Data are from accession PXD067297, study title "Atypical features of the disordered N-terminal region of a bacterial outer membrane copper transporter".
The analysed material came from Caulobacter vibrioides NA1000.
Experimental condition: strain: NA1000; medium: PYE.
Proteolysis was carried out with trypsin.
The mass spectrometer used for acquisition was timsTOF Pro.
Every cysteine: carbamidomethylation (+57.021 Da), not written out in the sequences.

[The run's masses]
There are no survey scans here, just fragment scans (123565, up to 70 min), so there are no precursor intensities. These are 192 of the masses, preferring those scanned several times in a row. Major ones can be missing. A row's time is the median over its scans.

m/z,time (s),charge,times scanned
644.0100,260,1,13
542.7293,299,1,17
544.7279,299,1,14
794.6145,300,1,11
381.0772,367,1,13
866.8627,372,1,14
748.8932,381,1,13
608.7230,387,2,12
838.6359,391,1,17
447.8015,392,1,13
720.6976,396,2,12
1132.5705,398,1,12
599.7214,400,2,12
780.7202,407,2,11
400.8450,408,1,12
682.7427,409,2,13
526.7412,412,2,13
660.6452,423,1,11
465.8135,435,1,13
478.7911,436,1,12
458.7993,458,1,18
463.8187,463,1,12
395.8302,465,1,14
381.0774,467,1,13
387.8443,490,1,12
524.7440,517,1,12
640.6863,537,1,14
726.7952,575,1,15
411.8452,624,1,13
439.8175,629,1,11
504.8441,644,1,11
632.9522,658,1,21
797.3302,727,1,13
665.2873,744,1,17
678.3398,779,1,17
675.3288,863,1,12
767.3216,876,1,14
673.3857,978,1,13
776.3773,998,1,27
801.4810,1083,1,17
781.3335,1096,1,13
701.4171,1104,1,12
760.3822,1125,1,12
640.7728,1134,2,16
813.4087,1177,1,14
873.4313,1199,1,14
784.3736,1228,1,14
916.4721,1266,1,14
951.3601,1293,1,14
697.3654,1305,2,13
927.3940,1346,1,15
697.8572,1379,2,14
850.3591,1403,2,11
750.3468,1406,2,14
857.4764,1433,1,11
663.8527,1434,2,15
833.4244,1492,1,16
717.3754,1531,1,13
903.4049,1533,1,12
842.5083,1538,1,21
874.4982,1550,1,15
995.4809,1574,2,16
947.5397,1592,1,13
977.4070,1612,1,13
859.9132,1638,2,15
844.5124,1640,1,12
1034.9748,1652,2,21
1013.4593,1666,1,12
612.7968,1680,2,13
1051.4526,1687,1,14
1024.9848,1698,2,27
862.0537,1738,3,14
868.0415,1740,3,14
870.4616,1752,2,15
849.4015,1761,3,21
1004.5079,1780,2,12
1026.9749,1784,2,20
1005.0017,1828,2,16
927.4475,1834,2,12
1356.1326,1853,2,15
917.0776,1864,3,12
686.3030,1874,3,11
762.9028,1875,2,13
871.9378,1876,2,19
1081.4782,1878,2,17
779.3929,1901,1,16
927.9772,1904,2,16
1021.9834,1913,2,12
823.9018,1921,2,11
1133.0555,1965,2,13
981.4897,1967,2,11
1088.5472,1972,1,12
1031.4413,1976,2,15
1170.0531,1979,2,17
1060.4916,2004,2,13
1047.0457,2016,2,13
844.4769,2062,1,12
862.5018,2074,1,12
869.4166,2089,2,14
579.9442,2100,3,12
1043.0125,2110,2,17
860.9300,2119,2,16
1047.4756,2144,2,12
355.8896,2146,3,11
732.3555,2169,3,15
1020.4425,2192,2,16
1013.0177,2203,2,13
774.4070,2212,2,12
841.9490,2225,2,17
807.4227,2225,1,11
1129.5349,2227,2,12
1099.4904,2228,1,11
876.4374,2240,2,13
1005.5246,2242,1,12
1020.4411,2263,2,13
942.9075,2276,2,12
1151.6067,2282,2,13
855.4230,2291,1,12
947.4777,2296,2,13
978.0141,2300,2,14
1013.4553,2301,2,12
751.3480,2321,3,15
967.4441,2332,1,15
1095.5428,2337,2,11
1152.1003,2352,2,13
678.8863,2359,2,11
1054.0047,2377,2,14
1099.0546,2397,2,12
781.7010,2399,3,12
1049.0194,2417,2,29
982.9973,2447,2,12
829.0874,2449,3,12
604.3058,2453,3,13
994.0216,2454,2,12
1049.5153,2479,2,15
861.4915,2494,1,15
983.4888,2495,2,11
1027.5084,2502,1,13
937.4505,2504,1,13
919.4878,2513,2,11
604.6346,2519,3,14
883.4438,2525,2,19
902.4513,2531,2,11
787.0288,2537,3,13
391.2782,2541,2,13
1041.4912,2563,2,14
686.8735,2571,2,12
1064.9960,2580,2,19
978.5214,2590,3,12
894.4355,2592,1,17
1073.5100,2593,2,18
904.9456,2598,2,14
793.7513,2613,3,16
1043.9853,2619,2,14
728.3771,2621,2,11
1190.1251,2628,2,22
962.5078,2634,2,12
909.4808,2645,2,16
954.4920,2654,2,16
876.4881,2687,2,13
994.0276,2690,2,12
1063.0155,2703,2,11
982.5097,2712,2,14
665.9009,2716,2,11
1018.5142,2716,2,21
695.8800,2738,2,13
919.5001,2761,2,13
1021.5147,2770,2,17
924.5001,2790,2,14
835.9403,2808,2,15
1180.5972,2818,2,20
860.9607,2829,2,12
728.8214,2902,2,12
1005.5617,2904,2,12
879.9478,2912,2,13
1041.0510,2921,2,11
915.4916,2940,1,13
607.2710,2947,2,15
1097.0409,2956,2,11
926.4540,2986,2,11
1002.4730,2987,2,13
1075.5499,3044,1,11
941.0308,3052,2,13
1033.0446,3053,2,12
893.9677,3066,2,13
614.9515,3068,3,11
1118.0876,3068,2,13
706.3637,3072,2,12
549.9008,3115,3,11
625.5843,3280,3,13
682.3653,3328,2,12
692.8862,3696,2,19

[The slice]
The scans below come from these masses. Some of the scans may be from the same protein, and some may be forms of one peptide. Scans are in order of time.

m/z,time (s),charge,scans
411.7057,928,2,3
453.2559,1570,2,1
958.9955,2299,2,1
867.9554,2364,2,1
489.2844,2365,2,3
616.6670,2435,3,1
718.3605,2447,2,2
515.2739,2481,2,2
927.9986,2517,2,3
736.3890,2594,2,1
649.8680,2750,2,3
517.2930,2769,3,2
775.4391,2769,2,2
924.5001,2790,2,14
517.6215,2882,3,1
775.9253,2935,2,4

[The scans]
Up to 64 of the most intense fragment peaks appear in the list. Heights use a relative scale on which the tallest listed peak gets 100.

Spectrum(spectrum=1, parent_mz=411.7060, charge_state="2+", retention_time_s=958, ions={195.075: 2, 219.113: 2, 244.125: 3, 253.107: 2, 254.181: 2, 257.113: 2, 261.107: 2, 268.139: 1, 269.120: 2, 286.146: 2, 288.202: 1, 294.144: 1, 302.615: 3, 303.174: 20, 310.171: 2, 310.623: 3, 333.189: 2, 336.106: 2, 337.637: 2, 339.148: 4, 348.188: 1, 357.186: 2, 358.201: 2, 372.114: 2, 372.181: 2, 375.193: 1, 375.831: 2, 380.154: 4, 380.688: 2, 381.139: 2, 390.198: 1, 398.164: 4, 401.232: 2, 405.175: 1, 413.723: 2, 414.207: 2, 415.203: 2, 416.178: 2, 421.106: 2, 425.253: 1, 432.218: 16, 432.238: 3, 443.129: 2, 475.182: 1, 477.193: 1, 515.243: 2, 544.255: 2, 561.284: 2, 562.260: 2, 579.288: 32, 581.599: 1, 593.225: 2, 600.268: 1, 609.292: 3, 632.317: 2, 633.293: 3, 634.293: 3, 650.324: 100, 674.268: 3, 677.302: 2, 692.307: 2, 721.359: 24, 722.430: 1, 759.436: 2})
Call: TAAFEQR
Est. probability: 99%
Next best: none found
From: Thioredoxin (CCNA_00109, A0A0H3C5Z7)
Assignments: int. AF = 219.11, b3 = 244.13, y2-NH3 = 286.15, y2 = 303.17, int. FEQ = 405.18, y3-H2O = 414.21, y3 = 432.22, y4-H2O = 561.28, y4-NH3 = 562.26, y4 = 579.29, y5-H2O = 632.32, y5-NH3 = 633.29, y5 = 650.32, y6 = 721.36

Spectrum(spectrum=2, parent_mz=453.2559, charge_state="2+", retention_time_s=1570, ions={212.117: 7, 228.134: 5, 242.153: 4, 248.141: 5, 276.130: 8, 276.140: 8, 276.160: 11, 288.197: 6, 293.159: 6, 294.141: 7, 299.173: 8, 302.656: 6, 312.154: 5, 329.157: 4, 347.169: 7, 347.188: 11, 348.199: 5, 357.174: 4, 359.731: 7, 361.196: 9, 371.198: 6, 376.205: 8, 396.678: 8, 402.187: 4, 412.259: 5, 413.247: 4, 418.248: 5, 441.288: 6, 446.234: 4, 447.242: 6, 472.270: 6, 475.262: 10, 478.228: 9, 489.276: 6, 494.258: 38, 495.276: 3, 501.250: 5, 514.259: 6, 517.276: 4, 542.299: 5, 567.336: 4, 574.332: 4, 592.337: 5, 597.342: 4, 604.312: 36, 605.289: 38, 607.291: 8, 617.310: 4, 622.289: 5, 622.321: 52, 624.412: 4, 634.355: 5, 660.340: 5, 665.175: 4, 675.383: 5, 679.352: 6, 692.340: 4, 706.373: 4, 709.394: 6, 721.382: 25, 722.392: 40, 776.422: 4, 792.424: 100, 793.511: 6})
Call: IAVQFAKE
Est. probability: 99%
Next best: none found
From: Large ribosomal subunit protein uL10 (rplJ, B8GZW1)
Assignments: int. VQ = 228.13, y2 = 276.16, int. AVQ = 299.17, y5-H2O^2+ = 302.66, int. QFA = 347.17, y3 = 347.19, y6^2+ = 361.20, b4 = 412.26, int. QFAK = 475.26, y4 = 494.26, b5-NH3 = 542.30, y5-H2O = 604.31, y5-NH3 = 605.29, y5 = 622.32, y6 = 721.38, y7 = 792.42

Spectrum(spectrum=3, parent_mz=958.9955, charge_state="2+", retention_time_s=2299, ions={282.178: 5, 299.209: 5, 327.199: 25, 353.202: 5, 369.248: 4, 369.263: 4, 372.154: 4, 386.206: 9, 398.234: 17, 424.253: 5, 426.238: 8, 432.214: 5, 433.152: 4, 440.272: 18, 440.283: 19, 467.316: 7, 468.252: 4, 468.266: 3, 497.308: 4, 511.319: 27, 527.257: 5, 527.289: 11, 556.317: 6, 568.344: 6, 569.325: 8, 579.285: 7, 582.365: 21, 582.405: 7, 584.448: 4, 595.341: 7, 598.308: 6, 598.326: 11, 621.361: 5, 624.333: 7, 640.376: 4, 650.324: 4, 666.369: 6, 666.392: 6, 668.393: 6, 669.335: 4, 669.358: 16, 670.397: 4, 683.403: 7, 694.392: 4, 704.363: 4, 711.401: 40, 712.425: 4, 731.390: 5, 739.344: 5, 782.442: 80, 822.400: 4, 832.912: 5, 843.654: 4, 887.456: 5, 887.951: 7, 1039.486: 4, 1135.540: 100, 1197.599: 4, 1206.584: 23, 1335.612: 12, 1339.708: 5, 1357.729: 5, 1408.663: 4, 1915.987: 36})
Against scan 1, this peptide measures about 1094.58 Da heavier. Recurring here: scan 1's y3, y4 and y5.
Call: AALALAAEAPSETAAFEQR
Est. probability: 90%
Next best: none found
From: Thioredoxin (CCNA_00109, A0A0H3C5Z7)
Assignments: a4 = 299.21, b4 = 327.20, int. ALAL = 369.25, y3 = 432.21, b5 = 440.28, b6 = 511.32, y4 = 579.29, b7 = 582.37, y5 = 650.32, a8 = 683.40, b8 = 711.40, y14^2+ = 739.34, b9 = 782.44, y7 = 822.40, y17^2+ = 887.95, y10 = 1135.54, y11 = 1206.58, y12 = 1335.61

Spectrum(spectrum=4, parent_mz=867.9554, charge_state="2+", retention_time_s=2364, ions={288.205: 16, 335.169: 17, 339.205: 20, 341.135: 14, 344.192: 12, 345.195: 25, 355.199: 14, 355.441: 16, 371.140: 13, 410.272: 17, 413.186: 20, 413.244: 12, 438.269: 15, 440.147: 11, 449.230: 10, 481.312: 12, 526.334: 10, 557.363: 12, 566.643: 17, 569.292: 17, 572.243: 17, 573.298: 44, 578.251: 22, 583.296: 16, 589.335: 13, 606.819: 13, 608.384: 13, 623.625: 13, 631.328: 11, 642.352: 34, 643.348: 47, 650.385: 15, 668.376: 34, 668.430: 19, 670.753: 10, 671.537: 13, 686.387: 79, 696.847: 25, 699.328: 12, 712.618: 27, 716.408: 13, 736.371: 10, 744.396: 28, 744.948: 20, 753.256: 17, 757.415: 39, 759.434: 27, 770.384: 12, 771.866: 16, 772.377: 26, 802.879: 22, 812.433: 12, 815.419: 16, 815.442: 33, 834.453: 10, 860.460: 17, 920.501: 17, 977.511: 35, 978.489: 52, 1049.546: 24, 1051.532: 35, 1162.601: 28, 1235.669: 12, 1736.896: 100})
Call: FTGPVAIAYGPDAVSAAK
Est. probability: 65%
Next best: none found
From: Large ribosomal subunit protein uL10 (rplJ, B8GZW1), if the peptide is right
Assignments: int. TGPV = 355.20, b6 = 573.30, y7-H2O = 643.35, b7-H2O = 668.38, b7 = 686.39, b8 = 757.42, y9 = 815.42, b9 = 920.50, b10 = 977.51, y10 = 978.49, y11 = 1049.55, y12 = 1162.60

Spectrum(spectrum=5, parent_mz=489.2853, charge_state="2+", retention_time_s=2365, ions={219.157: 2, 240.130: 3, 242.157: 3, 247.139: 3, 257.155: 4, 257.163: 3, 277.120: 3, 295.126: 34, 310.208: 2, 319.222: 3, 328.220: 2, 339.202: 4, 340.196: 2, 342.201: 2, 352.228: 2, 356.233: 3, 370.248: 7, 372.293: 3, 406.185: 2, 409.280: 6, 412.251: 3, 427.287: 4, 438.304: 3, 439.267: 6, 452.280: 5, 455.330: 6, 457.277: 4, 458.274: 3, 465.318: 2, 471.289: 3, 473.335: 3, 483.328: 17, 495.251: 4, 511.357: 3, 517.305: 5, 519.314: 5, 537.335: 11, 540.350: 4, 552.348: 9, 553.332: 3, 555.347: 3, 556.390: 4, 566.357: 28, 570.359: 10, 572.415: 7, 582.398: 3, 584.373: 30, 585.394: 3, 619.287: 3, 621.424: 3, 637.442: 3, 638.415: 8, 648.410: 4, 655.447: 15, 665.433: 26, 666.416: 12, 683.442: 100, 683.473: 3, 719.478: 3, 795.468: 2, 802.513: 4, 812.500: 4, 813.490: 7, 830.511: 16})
Call: KQLLTVFE
Est. probability: 99%
Next best: none found
From: Thioredoxin (CCNA_00109, A0A0H3C5Z7)
Assignments: b2-NH3 = 240.13, b2 = 257.16, y2-H2O = 277.12, y2 = 295.13, int. LLT = 328.22, b3-H2O = 352.23, b3 = 370.25, int. LLTV = 427.29, a4 = 455.33, b4-H2O = 465.32, b4 = 483.33, y4 = 495.25, b5-H2O = 566.36, b5 = 584.37, a6 = 655.45, b6-H2O = 665.43, b6-NH3 = 666.42, b6 = 683.44, a7 = 802.51, b7-H2O = 812.50, b7-NH3 = 813.49, b7 = 830.51

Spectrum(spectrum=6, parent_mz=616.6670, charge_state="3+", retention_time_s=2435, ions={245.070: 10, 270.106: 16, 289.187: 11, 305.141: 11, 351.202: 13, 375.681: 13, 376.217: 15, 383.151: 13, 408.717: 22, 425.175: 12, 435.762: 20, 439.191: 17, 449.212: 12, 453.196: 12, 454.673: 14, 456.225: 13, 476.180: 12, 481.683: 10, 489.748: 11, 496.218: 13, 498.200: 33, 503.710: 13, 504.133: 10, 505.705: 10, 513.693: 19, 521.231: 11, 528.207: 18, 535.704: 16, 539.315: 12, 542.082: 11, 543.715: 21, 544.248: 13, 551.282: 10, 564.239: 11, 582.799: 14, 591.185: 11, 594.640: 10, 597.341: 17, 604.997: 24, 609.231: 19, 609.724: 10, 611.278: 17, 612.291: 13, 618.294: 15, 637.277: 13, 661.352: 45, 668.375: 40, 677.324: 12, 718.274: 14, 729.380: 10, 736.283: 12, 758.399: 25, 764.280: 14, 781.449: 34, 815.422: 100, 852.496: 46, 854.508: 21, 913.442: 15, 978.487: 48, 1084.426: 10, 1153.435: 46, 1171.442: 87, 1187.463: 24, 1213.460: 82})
Call: LFTGPVAIAYGPDAVSAAK
Est. probability: 90%
Next best: none found
From: Large ribosomal subunit protein uL10 (rplJ, B8GZW1)
Assignments: int. GPD = 270.11, y3 = 289.19, y4 = 376.22, y10^2+ = 489.75, b6-H2O = 597.34, y7 = 661.35, b7-H2O = 668.38, y8 = 758.40, b8-H2O = 781.45, y9 = 815.42, b9-H2O = 852.50, y10 = 978.49

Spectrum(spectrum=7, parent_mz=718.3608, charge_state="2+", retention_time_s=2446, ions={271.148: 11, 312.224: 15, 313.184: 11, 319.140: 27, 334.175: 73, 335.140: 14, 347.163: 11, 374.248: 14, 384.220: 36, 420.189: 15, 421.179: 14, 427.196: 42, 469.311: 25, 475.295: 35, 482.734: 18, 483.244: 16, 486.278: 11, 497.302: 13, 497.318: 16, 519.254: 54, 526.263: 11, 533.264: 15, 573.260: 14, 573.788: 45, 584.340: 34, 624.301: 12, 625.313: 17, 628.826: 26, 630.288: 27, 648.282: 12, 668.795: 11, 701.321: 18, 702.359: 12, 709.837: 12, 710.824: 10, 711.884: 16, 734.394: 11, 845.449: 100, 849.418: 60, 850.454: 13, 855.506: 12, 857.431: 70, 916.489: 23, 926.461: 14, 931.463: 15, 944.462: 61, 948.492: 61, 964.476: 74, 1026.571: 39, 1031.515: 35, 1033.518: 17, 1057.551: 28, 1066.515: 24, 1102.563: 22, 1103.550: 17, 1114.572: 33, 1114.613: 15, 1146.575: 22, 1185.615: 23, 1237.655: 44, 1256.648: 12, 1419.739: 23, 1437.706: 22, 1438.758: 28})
Call: SVFADAGAVVVTHY
Est. probability: 99%
Next best: none found
From: Large ribosomal subunit protein uL10 (rplJ, B8GZW1)
Assignments: y2 = 319.14, b3 = 334.18, y3 = 420.19, y4 = 519.25, b6-H2O = 573.26, y12^2+ = 625.31, b7-H2O = 630.29, b8-H2O = 701.32, y8 = 845.45, y9 = 916.49, y10 = 1031.52

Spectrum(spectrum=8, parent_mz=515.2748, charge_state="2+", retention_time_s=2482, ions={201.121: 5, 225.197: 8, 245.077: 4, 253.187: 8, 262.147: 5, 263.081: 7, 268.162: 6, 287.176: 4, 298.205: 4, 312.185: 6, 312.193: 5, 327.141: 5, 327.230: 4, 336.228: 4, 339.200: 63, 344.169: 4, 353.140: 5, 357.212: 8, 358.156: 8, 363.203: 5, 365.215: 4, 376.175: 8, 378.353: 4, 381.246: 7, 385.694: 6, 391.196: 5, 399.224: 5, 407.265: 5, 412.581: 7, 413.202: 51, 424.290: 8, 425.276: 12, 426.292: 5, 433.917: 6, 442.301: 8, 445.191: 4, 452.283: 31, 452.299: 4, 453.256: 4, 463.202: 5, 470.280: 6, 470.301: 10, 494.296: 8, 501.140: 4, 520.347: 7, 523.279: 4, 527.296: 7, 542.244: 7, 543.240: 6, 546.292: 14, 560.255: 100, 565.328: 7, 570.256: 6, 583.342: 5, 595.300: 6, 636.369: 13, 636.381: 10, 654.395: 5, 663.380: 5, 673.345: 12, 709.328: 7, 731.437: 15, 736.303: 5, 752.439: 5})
Call: ALATLPSLDE
Est. probability: 50%
Next best: none found
From: Large ribosomal subunit protein uL10 (rplJ, B8GZW1), if the peptide is right
Assignments: y2-H2O = 245.08, int. TLP = 312.19, b4-H2O = 339.20, b4 = 357.21, y3-H2O = 358.16, y3 = 376.18, int. TLPS = 399.22, y4-H2O = 445.19, b5-H2O = 452.28, y4 = 463.20, b5 = 470.30, y5-H2O = 542.24, y5 = 560.26, b7-H2O = 636.37, b7 = 654.40, y6 = 673.35

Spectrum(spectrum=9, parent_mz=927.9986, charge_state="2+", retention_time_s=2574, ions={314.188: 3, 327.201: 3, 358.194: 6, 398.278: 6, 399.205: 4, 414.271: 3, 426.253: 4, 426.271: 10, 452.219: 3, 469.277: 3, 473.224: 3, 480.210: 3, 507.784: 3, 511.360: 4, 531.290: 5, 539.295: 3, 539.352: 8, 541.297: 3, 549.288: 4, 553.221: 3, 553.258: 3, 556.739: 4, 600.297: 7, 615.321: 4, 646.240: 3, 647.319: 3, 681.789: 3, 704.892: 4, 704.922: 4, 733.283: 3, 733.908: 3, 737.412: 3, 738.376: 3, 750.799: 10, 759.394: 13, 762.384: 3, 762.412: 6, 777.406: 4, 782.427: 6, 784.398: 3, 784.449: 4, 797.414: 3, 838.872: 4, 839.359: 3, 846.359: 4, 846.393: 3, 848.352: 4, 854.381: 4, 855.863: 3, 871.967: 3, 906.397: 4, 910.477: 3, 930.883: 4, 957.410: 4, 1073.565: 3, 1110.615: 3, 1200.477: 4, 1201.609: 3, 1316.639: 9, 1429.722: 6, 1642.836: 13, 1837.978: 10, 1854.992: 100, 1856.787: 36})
Call: IVGGVLDQTNVLDEAGVR
Est. probability: 90%
Next best: none found
From: Large ribosomal subunit protein uL10 (rplJ, B8GZW1)
Assignments: b4 = 327.20, a5 = 398.28, b5 = 426.27, a6 = 511.36, y5 = 531.29, b6 = 539.35, y7 = 759.39, b8 = 782.43, y15-H2O^2+ = 784.40, y10 = 1073.57, y11 = 1201.61, y12 = 1316.64, y13 = 1429.72, y16 = 1642.84, precursor = 1854.99

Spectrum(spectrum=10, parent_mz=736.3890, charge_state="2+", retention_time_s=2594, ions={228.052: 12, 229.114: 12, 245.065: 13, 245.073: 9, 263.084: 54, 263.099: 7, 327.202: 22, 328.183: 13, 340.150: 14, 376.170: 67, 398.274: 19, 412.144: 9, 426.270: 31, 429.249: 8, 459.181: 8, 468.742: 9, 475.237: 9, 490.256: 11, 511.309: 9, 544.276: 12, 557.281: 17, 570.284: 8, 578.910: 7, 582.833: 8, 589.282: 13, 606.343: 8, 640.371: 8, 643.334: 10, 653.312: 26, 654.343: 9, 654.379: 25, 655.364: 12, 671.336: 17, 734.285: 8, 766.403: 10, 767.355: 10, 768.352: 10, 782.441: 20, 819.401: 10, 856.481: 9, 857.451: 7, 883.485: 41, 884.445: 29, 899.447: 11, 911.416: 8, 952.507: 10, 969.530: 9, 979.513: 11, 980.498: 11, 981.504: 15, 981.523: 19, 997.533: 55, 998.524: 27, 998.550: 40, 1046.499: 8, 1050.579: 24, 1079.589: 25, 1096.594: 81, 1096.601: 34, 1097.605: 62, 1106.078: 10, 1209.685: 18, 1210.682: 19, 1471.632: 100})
Call: IVGGVLDQTNVLDE
Est. probability: 50%
Next best: LVGGVLDQTNVLDE - 50%
From: Large ribosomal subunit protein uL10 (rplJ, B8GZW1)
Assignments (first sequence): y2-H2O = 245.07, y2 = 263.08, b4 = 327.20, y3 = 376.17, a5 = 398.27, b5 = 426.27, int. DQTN = 459.18, y4 = 475.24, y5 = 589.28, b7 = 654.38, b8 = 782.44, b9 = 883.49, a10 = 969.53, b10-H2O = 979.51, b10-NH3 = 980.50, b10 = 997.53, y9 = 1046.50, b11-NH3 = 1079.59, b11 = 1096.60, b12 = 1209.69, b12 13C = 1210.68

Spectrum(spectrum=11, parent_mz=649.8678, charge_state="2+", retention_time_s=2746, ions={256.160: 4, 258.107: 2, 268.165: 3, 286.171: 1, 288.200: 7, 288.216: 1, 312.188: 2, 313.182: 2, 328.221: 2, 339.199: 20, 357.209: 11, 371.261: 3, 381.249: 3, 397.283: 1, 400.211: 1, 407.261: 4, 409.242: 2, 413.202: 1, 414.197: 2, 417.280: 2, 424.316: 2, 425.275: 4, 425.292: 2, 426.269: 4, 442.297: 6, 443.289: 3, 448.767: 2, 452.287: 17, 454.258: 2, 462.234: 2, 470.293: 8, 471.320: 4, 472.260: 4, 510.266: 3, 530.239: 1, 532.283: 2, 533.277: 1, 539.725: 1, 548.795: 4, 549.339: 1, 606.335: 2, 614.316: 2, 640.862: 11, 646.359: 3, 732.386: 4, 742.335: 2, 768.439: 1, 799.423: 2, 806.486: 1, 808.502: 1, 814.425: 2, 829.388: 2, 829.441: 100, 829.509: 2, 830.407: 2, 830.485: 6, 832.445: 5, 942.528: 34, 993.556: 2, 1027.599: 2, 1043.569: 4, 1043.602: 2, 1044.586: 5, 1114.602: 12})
Call: ALATLPSLDELR
Est. probability: 99%
Next best: none found
From: Large ribosomal subunit protein uL10 (rplJ, B8GZW1)
Assignments: y2 = 288.20, b4-H2O = 339.20, b4 = 357.21, y3-NH3 = 400.21, int. PSLD = 413.20, a5 = 442.30, b5-H2O = 452.29, b5 = 470.29, y4 = 532.28, y10-H2O^2+ = 548.80, b6-H2O = 549.34, precursor-H2O^2+ = 640.86, y6 = 732.39, y7 = 829.44, y8 = 942.53, y9 = 1043.57, y10 = 1114.60

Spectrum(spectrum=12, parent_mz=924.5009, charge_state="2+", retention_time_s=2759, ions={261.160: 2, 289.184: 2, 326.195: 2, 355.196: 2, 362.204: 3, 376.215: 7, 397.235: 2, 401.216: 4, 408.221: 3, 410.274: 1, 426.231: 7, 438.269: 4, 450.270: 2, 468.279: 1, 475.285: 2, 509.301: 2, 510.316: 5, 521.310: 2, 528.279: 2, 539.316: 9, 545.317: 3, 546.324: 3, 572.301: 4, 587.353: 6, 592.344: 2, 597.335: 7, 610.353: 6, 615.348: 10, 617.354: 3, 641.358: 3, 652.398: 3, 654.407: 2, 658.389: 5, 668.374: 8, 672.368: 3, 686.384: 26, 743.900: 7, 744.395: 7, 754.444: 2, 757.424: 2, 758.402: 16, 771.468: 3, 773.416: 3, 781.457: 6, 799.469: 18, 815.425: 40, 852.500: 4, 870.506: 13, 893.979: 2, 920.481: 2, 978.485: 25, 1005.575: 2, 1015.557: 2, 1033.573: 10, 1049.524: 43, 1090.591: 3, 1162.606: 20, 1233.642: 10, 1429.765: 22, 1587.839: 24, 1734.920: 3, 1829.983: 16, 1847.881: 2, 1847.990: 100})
The same neutral mass as scan 6, at another charge, but 5 min later. Shared peaks include that scan's y3, y4, y8, y9 and y10.
Call: LFTGPVAIAYGPDAVSAAK
Est. probability: 99%
Next best: none found
From: Large ribosomal subunit protein uL10 (rplJ, B8GZW1)
Assignments: b2 = 261.16, y3 = 289.18, int. TGPV = 355.20, b3 = 362.20, y4 = 376.22, b4-H2O = 401.22, y5 = 475.29, y6 = 546.32, a6 = 587.35, b6-H2O = 597.34, b6 = 615.35, a7 = 658.39, b7-H2O = 668.37, b7 = 686.38, y16^2+ = 743.90, y16^2+ 13C = 744.40, y8 = 758.40, b8-H2O = 781.46, b8 = 799.47, y9 = 815.43, b9-H2O = 852.50, b9 = 870.51, y10 = 978.49, a10 = 1005.58, b10-H2O = 1015.56, b10 = 1033.57, y11 = 1049.52, b11 = 1090.59, y12 = 1162.61, y13 = 1233.64, y15 = 1429.77, y17 = 1587.84, precursor = 1847.99

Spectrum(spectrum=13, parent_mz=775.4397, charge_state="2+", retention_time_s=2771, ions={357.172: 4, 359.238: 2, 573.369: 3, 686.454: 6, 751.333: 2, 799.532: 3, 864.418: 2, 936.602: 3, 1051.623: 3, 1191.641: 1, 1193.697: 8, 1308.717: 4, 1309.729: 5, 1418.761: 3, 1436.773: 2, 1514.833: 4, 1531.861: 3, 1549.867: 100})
Call: LQDAADHLLTIIAR
Est. probability: 99%
Next best: none found
From: Thioredoxin (CCNA_00109, A0A0H3C5Z7)
Assignments: b3 = 357.17, y3 = 359.24, y5 = 573.37, y6 = 686.45, b7 = 751.33, y7 = 799.53, b8 = 864.42, y8 = 936.60, y9 = 1051.62, b11 = 1191.64, y11 = 1193.70, y12 = 1308.72, y12 13C = 1309.73, y13-H2O = 1418.76, y13 = 1436.77, precursor = 1549.87

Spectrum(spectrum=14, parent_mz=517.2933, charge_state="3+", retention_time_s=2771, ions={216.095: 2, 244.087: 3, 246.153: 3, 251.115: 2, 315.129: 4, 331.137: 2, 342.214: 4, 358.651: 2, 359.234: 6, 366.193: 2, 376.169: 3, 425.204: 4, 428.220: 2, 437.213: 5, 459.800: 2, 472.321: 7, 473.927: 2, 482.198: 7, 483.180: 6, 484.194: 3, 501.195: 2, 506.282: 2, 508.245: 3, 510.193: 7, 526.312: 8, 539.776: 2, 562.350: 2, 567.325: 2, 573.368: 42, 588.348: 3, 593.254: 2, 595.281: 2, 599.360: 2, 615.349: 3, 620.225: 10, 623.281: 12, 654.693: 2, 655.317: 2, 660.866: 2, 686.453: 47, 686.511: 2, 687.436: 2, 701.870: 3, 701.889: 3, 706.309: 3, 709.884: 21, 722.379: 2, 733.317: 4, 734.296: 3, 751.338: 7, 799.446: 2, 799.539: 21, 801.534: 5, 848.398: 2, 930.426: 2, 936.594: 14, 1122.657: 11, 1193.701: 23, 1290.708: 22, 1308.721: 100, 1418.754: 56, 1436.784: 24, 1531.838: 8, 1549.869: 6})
The same neutral mass as scan 13, at another charge and at about the same time. Recurring here: scan 13's y3, y5, y6, y7, y8, y11, y12 and y13.
Call: LQDAADHLLTIIAR
Est. probability: 99%
Next best: none found
From: Thioredoxin (CCNA_00109, A0A0H3C5Z7)
Assignments: y2 = 246.15, int. QDA = 315.13, y3-NH3 = 342.21, y3 = 359.23, b7^2+ = 376.17, b4 = 428.22, int. ADHL = 437.21, y8-H2O^2+ = 459.80, y4 = 472.32, y9^2+ = 526.31, b10^2+ = 539.78, y5 = 573.37, y11-H2O^2+ = 588.35, y6 = 686.45, y13-H2O^2+ = 709.88, b7-H2O = 733.32, b7-NH3 = 734.30, b7 = 751.34, y7 = 799.54, y8 = 936.59, y10 = 1122.66, y11 = 1193.70, y12-H2O = 1290.71, y12 = 1308.72, y13-H2O = 1418.75, y13 = 1436.78, precursor = 1549.87

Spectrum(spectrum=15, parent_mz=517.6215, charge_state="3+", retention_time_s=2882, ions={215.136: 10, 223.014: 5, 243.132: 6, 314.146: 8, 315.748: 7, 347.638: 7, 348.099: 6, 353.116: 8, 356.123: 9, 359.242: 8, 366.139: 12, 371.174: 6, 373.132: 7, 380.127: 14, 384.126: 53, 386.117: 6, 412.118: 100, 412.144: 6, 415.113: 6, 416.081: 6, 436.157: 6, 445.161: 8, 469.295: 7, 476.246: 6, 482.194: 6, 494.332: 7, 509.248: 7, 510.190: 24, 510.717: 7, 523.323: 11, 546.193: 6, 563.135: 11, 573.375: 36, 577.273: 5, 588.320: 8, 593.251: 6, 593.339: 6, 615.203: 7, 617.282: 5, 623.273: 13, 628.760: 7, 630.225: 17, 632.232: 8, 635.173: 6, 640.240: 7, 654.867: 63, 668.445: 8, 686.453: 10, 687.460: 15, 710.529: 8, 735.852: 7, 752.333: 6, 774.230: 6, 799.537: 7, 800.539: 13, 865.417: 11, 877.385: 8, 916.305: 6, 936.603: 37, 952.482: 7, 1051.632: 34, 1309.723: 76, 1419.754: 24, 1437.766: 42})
Compared with scan 13, this peptide measures about 0.98 Da heavier. Recurring here: scan 13's y3, y5, y6, y7, y8 and y9. Shifted by that mass: scan 13's y13 to 1437.77.
Call: LQ(+0.98)DAADHLLTIIAR
Est. probability: 98%
Next best: none found
From: Thioredoxin (CCNA_00109, A0A0H3C5Z7)
Assignments: a2 = 215.14, b2 = 243.13, y3 = 359.24, y5 = 573.38, y12^2+ = 654.87, y6-H2O = 668.45, y6 = 686.45, b7 = 752.33, y7 = 799.54, b8 = 865.42, y8 = 936.60, y9 = 1051.63, y13-H2O = 1419.75, y13 = 1437.77

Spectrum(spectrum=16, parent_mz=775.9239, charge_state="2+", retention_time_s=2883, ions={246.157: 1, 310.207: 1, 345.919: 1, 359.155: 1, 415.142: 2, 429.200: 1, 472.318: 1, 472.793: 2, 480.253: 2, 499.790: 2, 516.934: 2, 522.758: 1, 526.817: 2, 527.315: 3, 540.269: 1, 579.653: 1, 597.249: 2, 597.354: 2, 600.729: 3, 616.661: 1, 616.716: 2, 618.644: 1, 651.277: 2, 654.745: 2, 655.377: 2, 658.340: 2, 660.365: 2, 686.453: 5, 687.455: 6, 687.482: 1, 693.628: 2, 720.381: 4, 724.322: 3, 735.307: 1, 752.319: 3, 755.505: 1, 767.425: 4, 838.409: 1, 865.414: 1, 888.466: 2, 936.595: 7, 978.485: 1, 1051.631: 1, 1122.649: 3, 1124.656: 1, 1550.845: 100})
Same neutral mass as scan 15, at another charge and at about the same time. Shared peaks include that scan's b7, b8, y6, y8 and y9.
Call: LQ(+0.98)DAADHLLTIIAR
Est. probability: 95%
Next best: none found
From: Thioredoxin (CCNA_00109, A0A0H3C5Z7)
Assignments: y2 = 246.16, b4 = 429.20, y4 = 472.32, b10^2+ = 540.27, b6-H2O = 597.25, y11^2+ = 597.35, y6 = 686.45, a7 = 724.32, b7-NH3 = 735.31, b7 = 752.32, precursor-NH3^2+ = 767.43, b8 = 865.41, y8 = 936.60, b9 = 978.49, y9 = 1051.63, y10 = 1122.65, precursor = 1550.85

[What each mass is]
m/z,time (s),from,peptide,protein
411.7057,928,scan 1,TAAFEQR,Thioredoxin (A0A0H3C5Z7)
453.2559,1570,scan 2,IAVQFAKE,rplJ
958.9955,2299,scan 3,AALALAAEAPSETAAFEQR,Thioredoxin (A0A0H3C5Z7)
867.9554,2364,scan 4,FTGPVAIAYGPDAVSAAK (uncertain),"rplJ, if the peptide is right"
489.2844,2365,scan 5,KQLLTVFE,Thioredoxin (A0A0H3C5Z7)
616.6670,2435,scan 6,LFTGPVAIAYGPDAVSAAK,rplJ
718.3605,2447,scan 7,SVFADAGAVVVTHY,rplJ
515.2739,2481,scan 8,ALATLPSLDE (uncertain),"rplJ, if the peptide is right"
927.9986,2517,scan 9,IVGGVLDQTNVLDEAGVR,rplJ
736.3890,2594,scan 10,IVGGVLDQTNVLDE (I or L uncertain),rplJ
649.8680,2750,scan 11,ALATLPSLDELR,rplJ
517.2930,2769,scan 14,LQDAADHLLTIIAR,Thioredoxin (A0A0H3C5Z7)
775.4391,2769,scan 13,LQDAADHLLTIIAR,Thioredoxin (A0A0H3C5Z7)
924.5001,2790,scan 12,LFTGPVAIAYGPDAVSAAK,rplJ
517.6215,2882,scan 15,LQ(+0.98)DAADHLLTIIAR,Thioredoxin (A0A0H3C5Z7)
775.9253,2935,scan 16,LQ(+0.98)DAADHLLTIIAR,Thioredoxin (A0A0H3C5Z7)

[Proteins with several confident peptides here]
- Scans 1, 3, 5, 13, 14, 15 and 16: 4 peptides of Thioredoxin (CCNA_00109, A0A0H3C5Z7). These scans cover residues 204-222, 246-259 and 270-277 of its 299 residues.
- Scans 2, 6, 7, 9, 10, 11 and 12: 6 peptides of Large ribosomal subunit protein uL10 (rplJ, B8GZW1). These scans cover residues 15-28, 73-99 and 105-134 of its 172 residues. Scans 4 and 8 may belong here too.